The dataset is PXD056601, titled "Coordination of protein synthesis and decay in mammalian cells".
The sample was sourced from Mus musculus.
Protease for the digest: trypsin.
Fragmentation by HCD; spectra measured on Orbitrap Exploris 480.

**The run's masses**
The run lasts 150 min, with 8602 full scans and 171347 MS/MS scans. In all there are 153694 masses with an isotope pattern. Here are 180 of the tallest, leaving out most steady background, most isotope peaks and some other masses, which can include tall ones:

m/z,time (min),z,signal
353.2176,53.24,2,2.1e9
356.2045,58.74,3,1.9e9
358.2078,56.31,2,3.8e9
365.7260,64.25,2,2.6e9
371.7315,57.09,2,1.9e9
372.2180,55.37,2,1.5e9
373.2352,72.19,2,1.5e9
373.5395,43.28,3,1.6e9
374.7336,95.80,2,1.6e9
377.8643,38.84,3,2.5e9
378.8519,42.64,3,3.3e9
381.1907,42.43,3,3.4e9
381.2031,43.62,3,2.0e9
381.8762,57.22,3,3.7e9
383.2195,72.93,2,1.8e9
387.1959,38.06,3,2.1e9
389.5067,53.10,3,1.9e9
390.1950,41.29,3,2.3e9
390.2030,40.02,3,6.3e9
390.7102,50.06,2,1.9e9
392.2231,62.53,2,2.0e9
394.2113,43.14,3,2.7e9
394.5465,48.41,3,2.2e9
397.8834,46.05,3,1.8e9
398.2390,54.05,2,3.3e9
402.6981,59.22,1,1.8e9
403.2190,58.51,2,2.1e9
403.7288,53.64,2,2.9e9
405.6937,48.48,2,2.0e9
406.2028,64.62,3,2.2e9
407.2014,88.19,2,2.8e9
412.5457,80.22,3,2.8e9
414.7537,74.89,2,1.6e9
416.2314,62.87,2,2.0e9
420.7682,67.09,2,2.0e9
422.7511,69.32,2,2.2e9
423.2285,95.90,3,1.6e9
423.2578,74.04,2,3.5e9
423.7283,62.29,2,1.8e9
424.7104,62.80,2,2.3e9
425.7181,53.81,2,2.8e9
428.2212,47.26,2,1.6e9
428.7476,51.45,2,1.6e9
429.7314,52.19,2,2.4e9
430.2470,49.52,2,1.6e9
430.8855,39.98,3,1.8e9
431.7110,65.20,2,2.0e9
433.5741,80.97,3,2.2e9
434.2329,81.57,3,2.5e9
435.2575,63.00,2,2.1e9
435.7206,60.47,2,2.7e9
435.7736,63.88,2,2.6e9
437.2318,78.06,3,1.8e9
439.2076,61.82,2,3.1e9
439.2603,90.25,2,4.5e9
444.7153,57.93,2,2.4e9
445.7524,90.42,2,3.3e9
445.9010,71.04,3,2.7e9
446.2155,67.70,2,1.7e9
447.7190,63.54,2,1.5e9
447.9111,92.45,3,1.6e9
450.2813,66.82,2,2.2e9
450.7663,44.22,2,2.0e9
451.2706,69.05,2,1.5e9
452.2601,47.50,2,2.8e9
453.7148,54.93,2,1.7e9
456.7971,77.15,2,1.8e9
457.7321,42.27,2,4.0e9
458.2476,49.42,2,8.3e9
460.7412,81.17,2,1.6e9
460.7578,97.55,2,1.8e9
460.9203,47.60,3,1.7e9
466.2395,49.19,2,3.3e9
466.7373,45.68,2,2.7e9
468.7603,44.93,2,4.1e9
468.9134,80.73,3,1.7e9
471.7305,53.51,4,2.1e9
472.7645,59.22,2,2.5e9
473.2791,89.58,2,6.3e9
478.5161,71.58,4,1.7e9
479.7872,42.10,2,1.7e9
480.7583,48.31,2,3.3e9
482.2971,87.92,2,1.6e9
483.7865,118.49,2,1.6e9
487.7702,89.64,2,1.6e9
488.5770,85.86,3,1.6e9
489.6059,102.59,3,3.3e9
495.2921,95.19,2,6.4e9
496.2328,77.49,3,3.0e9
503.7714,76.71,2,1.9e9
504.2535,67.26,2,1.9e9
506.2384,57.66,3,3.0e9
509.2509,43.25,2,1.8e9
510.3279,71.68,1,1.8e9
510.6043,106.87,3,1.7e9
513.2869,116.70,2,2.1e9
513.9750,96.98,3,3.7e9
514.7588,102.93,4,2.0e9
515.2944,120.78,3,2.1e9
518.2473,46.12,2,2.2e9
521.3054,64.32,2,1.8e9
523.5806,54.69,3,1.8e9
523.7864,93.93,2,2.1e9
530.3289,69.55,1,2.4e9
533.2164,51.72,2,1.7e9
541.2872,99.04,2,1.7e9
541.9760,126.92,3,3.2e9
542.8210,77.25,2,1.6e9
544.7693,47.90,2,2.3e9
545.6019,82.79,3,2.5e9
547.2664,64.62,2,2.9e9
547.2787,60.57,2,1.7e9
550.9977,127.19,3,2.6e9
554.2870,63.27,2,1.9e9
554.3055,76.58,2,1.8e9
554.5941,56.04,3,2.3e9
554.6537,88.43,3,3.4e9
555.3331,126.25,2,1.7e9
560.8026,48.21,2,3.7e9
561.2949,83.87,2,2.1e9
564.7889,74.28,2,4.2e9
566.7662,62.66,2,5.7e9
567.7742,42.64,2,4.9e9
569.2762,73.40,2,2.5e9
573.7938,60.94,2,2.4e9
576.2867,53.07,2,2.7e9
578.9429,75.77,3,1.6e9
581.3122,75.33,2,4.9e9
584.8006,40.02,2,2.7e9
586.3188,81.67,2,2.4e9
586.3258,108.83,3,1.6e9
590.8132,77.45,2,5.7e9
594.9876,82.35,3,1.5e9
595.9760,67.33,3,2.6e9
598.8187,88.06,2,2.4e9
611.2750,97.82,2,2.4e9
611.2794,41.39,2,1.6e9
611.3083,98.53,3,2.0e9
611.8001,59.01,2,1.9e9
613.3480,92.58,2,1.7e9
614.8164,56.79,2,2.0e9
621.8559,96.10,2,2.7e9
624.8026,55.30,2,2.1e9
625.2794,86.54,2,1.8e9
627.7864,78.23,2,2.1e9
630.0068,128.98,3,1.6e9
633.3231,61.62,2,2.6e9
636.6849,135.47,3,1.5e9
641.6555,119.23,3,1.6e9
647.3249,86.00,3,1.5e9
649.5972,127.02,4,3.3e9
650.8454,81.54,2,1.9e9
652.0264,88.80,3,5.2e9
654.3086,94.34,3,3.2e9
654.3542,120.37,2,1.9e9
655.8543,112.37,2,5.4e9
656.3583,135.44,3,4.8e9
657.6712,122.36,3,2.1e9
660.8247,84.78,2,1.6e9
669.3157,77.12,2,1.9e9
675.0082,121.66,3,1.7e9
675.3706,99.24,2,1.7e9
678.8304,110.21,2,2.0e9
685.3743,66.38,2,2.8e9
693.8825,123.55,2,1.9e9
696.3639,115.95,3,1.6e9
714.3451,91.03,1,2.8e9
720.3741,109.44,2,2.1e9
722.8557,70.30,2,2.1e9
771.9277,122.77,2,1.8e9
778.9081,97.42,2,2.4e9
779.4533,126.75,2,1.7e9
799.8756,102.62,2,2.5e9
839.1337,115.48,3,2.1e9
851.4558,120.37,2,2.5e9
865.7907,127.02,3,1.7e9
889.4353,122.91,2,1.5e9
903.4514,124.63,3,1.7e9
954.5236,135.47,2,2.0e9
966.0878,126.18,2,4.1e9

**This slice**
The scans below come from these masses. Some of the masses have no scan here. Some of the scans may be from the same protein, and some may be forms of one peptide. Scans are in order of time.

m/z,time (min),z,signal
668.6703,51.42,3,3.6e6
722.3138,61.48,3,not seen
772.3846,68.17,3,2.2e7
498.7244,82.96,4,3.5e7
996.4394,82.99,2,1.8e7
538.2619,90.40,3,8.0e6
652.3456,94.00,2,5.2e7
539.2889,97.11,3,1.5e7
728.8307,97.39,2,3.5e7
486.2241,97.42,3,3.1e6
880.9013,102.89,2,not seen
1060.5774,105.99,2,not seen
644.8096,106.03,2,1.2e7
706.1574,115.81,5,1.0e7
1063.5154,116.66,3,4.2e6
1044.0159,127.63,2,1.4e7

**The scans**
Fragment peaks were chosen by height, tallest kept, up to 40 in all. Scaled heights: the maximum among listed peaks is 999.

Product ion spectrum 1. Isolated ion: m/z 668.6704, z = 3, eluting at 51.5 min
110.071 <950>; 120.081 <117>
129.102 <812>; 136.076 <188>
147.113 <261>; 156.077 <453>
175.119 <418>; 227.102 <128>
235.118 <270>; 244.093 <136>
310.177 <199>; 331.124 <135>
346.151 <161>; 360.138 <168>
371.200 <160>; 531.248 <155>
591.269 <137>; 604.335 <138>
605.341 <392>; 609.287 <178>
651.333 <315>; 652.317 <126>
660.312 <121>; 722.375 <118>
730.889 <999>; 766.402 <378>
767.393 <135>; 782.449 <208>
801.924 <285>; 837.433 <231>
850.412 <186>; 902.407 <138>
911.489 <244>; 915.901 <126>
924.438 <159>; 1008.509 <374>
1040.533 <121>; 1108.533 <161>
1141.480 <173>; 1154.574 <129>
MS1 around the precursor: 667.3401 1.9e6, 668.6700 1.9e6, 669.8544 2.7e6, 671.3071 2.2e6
Hits: unknown

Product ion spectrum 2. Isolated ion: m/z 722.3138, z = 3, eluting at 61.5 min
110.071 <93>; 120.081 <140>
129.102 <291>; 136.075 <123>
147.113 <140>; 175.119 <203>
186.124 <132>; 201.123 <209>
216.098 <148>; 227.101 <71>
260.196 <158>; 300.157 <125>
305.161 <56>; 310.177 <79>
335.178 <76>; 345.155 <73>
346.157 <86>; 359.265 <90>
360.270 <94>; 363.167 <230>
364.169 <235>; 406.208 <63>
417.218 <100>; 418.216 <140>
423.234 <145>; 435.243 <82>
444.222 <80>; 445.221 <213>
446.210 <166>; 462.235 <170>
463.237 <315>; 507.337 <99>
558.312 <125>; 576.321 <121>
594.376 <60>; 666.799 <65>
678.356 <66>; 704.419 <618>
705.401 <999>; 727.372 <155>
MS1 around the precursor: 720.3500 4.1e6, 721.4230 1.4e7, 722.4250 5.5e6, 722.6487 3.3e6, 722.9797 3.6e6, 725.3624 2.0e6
Hits:
* DIGKPEVEYDC[Carbamidomethyl]DNMQHSK - 0.60
From: E3 ubiquitin-protein ligase TRIM33 (Trim33, Q99PP7), if the peptide is right
Fragment assignments:
129.102,y1-H2O
364.169,y6-NH3^2+
201.123,a2
147.113,y1
136.075,imm. Y
110.071,imm. H

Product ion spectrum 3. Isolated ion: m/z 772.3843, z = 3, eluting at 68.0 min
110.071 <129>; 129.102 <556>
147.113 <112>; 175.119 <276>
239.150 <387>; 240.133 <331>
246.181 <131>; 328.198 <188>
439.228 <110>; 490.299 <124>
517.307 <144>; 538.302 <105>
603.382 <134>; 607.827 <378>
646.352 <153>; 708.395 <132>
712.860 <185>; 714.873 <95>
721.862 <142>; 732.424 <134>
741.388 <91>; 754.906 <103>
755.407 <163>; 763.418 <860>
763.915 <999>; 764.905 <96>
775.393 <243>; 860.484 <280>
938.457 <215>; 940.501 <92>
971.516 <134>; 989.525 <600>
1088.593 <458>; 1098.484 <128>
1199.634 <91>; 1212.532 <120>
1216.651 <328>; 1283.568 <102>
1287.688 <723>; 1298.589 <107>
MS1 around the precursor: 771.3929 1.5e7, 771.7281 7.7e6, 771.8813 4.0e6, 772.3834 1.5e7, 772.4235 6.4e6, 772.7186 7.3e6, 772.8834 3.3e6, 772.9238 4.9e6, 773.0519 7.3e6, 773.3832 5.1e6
Hits:
* TEHPM[Oxidation]IGTTNQGQIQTNVTTK - 0.60
From: Bridge-like lipid transfer protein family member 1 (Bltp1, A2AAE1), if the peptide is right
Fragment assignments:
129.102,y1-H2O
646.352,y6-NH3
110.071,imm. H
1098.484,b10
147.113,y1
1283.568,b12
1199.634,y11-H2O
Likely interfering peptide: QKAQVEQELTTLR [z=2] - y1 175.119, b3 328.198, y4 490.299, y5 603.382, y6 732.424, y7 860.484, y8 989.525, y9 1088.593, y10 1216.651, y11 1287.688

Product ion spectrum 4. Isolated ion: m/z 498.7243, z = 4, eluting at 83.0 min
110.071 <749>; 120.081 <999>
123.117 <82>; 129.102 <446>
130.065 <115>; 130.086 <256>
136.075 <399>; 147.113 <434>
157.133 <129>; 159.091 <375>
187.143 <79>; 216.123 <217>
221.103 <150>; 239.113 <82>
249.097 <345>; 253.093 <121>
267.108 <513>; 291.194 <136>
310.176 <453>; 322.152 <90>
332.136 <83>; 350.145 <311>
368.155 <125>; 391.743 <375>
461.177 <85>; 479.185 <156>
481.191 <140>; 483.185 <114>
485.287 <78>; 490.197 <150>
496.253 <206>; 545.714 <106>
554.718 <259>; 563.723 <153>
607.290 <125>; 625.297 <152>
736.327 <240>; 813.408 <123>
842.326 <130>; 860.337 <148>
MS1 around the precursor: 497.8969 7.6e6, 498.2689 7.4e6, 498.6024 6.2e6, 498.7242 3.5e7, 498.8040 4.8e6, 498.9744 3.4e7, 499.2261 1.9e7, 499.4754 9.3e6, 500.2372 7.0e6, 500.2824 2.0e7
Hits:
* EHTEFTDHELQEWYK - 0.99
From: Hippocalcin-like protein 1 (Hpcal1, P62748)
Fragment assignments:
120.081,imm. F
110.071,imm. H
267.108,b2
310.176,y2
129.102,y1-H2O
147.113,y1
136.075,imm. Y
159.091,imm. W
249.097,b2-H2O
350.145,b3-H2O
554.718,b9-H2O^2+
130.086,y1-NH3
736.327,y5-NH3
496.253,y3
479.185,b4-H2O
563.723,b9^2+
625.297,y4
490.197,b8-H2O^2+
860.337,b7
842.326,b7-H2O
368.155,b3
607.290,y4-H2O
253.093,int. DH
483.185,int. TDHE
239.113,a2

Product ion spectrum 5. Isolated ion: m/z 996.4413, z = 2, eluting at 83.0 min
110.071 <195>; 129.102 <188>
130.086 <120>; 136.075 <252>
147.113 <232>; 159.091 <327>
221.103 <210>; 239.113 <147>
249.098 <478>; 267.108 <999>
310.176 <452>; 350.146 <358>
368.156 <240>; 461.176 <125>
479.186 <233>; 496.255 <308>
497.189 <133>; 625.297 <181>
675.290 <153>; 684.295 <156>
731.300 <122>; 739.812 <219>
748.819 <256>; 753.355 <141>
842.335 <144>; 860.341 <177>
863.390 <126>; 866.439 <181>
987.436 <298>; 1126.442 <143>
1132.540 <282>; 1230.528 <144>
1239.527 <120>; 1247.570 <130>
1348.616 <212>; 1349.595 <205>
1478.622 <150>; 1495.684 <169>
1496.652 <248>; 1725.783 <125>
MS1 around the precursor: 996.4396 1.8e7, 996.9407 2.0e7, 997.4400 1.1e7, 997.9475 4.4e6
Same neutral mass as scan 4, at another charge and at about the same time. Shared peaks include that scan's b2, b3, b7, y1, y2, y3 and y4.
Hits:
* EHTEFTDHELQEWYK - 0.99
From: Hippocalcin-like protein 1 (Hpcal1, P62748)
Fragment assignments:
267.108,b2
249.098,b2-H2O
310.176,y2
350.146,b3-H2O
159.091,imm. W
496.255,y3
987.436,p-H2O^2+
1132.540,y8
748.819,b12^2+
136.075,imm. Y
368.156,b3
479.186,b4-H2O
147.113,y1
739.812,b12-H2O^2+
1348.616,y10
110.071,imm. H
129.102,y1-H2O
866.439,y6
625.297,y4
860.341,b7
1495.684,y11
684.295,b11^2+
675.290,b11-H2O^2+
1478.622,b12-H2O
239.113,a2
842.335,b7-H2O
1126.442,b9
753.355,y5
1247.570,y9
863.390,y13^2+
1725.783,y13
130.086,y1-NH3
1239.527,b10

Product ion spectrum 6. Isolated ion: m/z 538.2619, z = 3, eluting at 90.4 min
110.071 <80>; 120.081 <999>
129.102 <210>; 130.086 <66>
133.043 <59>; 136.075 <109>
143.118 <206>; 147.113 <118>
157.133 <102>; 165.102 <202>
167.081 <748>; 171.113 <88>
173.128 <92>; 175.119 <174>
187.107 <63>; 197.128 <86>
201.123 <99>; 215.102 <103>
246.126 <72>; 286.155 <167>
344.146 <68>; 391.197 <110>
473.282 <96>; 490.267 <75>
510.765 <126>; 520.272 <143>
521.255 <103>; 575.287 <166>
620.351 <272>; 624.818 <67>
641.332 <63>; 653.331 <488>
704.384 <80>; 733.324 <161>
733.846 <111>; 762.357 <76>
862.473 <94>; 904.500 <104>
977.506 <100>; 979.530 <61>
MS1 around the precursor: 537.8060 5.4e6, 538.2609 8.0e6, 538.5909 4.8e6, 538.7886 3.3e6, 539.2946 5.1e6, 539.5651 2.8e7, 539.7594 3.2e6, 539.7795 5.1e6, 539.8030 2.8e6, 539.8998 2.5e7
Hits:
* FC[Carbamidomethyl]GVEAAVSEMTRR - 0.90
From: Phosphoserine phosphatase (Psph, Q99LS3)
Fragment assignments:
120.081,imm. F
653.331,y12^2+
175.119,y1
575.287,y10^2+
510.765,y9^2+
762.357,y6-NH3
624.818,y11^2+
133.043,imm. C(cam)
Likely interfering peptide: VDEIFGQLR [z=2] - b2 215.102, b3 344.146, y4 473.282, y5 620.351, y7 862.473, y8 977.506

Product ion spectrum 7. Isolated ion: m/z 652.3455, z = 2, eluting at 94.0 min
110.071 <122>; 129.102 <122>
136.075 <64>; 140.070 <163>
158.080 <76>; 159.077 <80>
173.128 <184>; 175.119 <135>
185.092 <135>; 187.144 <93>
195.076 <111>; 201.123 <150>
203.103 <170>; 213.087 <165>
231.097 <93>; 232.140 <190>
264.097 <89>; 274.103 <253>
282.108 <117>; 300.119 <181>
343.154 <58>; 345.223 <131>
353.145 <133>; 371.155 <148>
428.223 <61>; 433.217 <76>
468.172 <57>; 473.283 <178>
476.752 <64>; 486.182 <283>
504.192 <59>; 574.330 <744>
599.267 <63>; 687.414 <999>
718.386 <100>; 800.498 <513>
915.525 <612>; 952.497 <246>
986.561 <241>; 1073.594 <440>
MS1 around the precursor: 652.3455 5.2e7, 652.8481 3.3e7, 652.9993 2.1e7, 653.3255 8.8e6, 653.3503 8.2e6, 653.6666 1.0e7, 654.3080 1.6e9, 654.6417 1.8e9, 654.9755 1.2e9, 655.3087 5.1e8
Hits:
* ETSADILTQIGR - 0.99
From: Voltage-gated monoatomic cation channel TMEM109 (Tmem109, Q3UBX0)
Fragment assignments:
687.414,y6
574.330,y5
915.525,y8
800.498,y7
1073.594,y10
486.182,b5-H2O
274.103,int. SAD
986.561,y9
232.140,y2
300.119,b3-H2O
473.283,y4
203.103,a2
213.087,b2-H2O
371.155,b4-H2O
175.119,y1
345.223,y3
231.097,b2
159.077,int. SA
599.267,b6-H2O
504.192,b5

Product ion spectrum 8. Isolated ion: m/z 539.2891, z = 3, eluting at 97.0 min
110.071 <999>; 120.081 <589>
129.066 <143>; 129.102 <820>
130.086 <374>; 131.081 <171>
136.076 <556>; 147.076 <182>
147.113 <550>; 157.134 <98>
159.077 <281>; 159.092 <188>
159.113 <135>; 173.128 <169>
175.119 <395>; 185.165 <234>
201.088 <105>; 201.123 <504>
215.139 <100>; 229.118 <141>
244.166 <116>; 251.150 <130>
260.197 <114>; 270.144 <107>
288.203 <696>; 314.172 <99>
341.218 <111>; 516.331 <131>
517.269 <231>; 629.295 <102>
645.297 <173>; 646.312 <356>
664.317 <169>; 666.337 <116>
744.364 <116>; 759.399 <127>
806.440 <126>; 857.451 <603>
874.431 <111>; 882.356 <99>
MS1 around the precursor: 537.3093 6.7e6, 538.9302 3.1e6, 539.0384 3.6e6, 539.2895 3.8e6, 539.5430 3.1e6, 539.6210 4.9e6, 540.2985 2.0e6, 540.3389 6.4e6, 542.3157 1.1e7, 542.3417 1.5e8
Hits:
* LVRFPEDLENDIR - 0.90
From: Histone acetyltransferase type B catalytic subunit (Hat1, Q8BY71)
Fragment assignments:
288.203,y2
857.451,b7
120.081,imm. F
175.119,y1
646.312,y5
185.165,a2
517.269,y4
516.331,b4
759.399,y6
874.431,y7
629.295,y5-NH3

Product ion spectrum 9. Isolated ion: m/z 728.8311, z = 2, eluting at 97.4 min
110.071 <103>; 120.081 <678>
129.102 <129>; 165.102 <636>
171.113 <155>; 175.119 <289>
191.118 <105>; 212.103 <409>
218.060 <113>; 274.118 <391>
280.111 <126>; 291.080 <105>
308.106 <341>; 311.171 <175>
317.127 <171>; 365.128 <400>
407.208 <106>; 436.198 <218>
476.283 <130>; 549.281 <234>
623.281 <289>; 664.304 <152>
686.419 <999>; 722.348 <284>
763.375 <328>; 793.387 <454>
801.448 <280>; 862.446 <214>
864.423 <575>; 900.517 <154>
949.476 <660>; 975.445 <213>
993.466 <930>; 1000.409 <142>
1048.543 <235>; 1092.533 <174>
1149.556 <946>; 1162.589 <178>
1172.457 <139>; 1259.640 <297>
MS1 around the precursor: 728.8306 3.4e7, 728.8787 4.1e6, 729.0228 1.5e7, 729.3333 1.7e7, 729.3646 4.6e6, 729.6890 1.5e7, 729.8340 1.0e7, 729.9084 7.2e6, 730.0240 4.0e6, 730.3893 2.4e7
Hits:
* FC[Carbamidomethyl]GVEAAVSEMTR - 0.99
From: Phosphoserine phosphatase (Psph, Q99LS3)
Fragment assignments:
1149.556,y11
993.466,y9
120.081,imm. F
864.423,y8
793.387,y7
365.128,b3
308.106,b2
623.281,y5
175.119,y1
722.348,y6
1092.533,y10
317.127,int. C[Carbamidomethyl]GV
171.113,int. AV
280.111,a2
218.060,int. C[Carbamidomethyl]G
407.208,y3

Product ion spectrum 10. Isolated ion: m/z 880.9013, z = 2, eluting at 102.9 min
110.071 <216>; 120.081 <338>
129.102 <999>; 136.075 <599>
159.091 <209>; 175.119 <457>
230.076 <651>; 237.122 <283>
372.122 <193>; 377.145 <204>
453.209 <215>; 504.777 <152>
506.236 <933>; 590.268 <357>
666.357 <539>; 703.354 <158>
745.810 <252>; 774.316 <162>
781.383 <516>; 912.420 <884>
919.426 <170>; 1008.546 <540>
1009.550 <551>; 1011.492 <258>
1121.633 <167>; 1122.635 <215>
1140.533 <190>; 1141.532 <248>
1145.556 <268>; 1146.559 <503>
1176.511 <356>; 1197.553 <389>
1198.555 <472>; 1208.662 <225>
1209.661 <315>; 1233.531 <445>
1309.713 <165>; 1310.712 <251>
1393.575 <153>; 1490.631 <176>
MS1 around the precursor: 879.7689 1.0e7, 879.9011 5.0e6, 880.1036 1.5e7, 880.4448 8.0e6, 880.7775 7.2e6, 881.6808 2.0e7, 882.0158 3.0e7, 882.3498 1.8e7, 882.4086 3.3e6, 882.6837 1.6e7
Hits: none found

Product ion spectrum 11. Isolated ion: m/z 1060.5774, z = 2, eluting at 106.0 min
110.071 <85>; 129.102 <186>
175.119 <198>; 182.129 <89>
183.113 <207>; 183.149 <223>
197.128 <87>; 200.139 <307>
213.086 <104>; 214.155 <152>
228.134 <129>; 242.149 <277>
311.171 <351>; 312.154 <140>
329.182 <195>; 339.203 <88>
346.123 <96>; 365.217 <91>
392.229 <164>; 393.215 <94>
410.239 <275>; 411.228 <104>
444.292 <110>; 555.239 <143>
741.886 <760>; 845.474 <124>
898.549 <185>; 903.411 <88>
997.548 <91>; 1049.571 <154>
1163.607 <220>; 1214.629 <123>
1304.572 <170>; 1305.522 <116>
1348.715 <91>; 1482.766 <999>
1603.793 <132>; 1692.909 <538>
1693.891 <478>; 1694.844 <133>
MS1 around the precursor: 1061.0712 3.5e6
Hits:
* QLSVPIPGGSNGDVQQVGVIR - 0.90
From: E3 ubiquitin-protein ligase TRIM33 (Trim33, Q99PP7)
Fragment assignments:
1482.766,y15
741.886,y15^2+
1692.909,y17
311.171,b3-H2O
200.139,int. VQ-CO
242.149,b2
410.239,b4-H2O
175.119,y1
329.182,b3
898.549,y8
214.155,a2
312.154,b3-NH3
228.134,int. VQ
444.292,y4
411.228,b4-NH3
365.217,int. PIPG
197.128,int. VP

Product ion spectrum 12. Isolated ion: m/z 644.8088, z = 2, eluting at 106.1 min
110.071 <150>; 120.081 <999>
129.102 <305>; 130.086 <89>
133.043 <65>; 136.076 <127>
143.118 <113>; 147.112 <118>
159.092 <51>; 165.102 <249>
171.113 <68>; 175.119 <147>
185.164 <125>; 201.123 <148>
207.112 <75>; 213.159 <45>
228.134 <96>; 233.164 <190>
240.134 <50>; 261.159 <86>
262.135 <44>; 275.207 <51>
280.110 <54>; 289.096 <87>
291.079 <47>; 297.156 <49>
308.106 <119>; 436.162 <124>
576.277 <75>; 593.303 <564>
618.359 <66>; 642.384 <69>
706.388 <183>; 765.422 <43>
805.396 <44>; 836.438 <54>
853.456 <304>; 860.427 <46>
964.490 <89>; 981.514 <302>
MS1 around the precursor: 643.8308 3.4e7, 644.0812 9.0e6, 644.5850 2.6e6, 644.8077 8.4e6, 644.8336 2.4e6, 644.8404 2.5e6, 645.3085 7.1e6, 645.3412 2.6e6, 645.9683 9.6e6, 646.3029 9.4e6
Hits:
* FC[Carbamidomethyl]QFLPSFSR - 0.99
From: Histone acetyltransferase type B catalytic subunit (Hat1, Q8BY71)
Fragment assignments:
120.081,imm. F
593.303,y5
853.456,y7
981.514,y8
233.164,int. FL-CO
706.388,y6
175.119,y1
436.162,b3
308.106,b2
964.490,y8-NH3
289.096,int. C[Carbamidomethyl]Q
261.159,int. FL
576.277,y5-NH3
133.043,imm. C(cam)
280.110,a2
297.156,y5^2+

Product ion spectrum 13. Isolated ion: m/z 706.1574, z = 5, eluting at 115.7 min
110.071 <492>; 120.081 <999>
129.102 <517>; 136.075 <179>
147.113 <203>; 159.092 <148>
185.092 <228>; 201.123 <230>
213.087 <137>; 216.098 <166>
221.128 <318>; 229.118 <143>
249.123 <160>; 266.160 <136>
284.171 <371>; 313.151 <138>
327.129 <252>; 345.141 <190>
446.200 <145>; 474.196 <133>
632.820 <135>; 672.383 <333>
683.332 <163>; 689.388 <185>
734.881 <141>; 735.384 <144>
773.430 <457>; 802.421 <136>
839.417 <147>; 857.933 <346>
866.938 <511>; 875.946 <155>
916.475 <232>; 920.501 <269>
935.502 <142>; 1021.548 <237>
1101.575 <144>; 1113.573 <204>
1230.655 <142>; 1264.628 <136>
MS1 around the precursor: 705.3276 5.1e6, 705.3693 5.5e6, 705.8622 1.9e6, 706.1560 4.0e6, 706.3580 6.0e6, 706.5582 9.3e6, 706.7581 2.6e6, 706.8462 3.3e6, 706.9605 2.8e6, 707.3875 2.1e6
Hits:
* ETNFKPFGTLLHTYTVPSQTGGETFTFQIHK - 0.90
From: Histone acetyltransferase type B catalytic subunit (Hat1, Q8BY71)
Fragment assignments:
120.081,imm. F
129.102,y1-H2O
866.938,b15-H2O^2+
110.071,imm. H
773.430,y6
284.171,y2
672.383,y5
221.128,int. TF-CO
920.501,y7
327.129,b3-H2O
1021.548,y8
916.475,b16-H2O^2+
201.123,int. TV
185.092,int. PS
147.113,y1
345.141,b3
136.075,imm. Y
216.098,int. TN
249.123,int. TF
875.946,b15^2+
839.417,y15^2+
735.384,b13-H2O^2+ 13C
1230.655,b11-H2O
734.881,b13-H2O^2+
313.151,int. PSQ
213.087,b2-H2O
266.160,y2-H2O
1264.628,y11
632.820,y11^2+
474.196,b4-H2O

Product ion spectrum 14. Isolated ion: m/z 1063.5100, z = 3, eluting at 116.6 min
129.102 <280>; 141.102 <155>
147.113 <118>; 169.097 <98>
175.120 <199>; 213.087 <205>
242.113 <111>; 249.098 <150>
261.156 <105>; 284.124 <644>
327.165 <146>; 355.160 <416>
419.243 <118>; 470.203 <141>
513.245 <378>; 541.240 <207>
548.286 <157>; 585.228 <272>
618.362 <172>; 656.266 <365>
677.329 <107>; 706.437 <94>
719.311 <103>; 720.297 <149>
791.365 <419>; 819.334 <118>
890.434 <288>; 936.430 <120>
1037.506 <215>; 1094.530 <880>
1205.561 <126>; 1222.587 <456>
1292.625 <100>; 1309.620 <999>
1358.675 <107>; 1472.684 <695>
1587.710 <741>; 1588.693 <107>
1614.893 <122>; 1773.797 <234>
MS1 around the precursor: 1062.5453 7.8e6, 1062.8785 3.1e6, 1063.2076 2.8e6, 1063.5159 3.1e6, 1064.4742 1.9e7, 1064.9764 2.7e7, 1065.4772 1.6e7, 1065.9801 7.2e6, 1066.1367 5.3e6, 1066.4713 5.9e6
Hits: not identified

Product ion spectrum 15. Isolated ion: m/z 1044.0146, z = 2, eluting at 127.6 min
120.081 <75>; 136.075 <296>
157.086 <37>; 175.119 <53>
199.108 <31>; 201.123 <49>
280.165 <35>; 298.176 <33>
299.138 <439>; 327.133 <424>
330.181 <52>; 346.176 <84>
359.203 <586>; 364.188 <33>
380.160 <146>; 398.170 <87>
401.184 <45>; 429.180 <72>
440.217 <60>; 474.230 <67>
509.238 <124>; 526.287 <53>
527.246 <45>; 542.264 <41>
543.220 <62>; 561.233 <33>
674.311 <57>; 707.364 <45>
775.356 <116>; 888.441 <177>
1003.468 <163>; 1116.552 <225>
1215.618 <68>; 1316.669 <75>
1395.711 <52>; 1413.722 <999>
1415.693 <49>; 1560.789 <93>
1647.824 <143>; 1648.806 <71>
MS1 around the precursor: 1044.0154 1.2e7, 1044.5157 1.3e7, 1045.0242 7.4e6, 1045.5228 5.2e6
Hits:
* YYISFPTVLDITAEDPSR - 0.99
From: Histone acetyltransferase type B catalytic subunit (Hat1, Q8BY71)
Fragment assignments:
1413.722,b12
359.203,y3
299.138,a2
327.133,b2
136.075,imm. Y
1116.552,y10
888.441,y8
1003.468,y9
1647.824,y15
509.238,b4-H2O
775.356,y7
1560.789,y14
346.176,int. FPT
1316.669,y12
120.081,imm. F
1215.618,y11
474.230,y4
440.217,b3
674.311,b5
175.119,y1
526.287,int. PTVLD
1395.711,b12-H2O
201.123,int. IS
527.246,b4
707.364,y13^2+
280.165,int. PTV-H2O
298.176,int. PTV
364.188,int. YIS
199.108,int. PT

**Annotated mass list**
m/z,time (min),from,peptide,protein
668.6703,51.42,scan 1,unlabelled,-
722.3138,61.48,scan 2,DIGKPEVEYDC[Carbamidomethyl]DNMQHSK (uncertain),"Trim33, if the peptide is right"
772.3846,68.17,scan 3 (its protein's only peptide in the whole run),TEHPM[Oxidation]IGTTNQGQIQTNVTTK (uncertain),"Bltp1, if the peptide is right (rests on one peptide)"
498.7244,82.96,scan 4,EHTEFTDHELQEWYK,Hpcal1
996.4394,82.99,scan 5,EHTEFTDHELQEWYK,Hpcal1
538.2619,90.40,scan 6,FC[Carbamidomethyl]GVEAAVSEMTRR,Psph
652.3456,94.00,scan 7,ETSADILTQIGR,Tmem109
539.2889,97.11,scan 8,LVRFPEDLENDIR,Hat1
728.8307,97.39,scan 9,FC[Carbamidomethyl]GVEAAVSEMTR,Psph
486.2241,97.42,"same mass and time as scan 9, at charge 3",FC[Carbamidomethyl]GVEAAVSEMTR,Psph
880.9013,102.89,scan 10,unlabelled,-
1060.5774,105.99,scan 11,QLSVPIPGGSNGDVQQVGVIR,Trim33
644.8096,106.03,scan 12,FC[Carbamidomethyl]QFLPSFSR,Hat1
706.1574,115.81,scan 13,ETNFKPFGTLLHTYTVPSQTGGETFTFQIHK,Hat1
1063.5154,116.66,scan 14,unlabelled,-
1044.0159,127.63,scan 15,YYISFPTVLDITAEDPSR,Hat1

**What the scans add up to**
- Scans 6 and 9: 2 peptides of Phosphoserine phosphatase (Psph, Q99LS3). These scans cover residues 37-50 of its 225 residues.
- Scans 8, 12, 13 and 15: 4 peptides of Histone acetyltransferase type B catalytic subunit (Hat1, Q8BY71). These scans cover residues 34-46, 130-160, 260-277 and 290-299 of its 416 residues.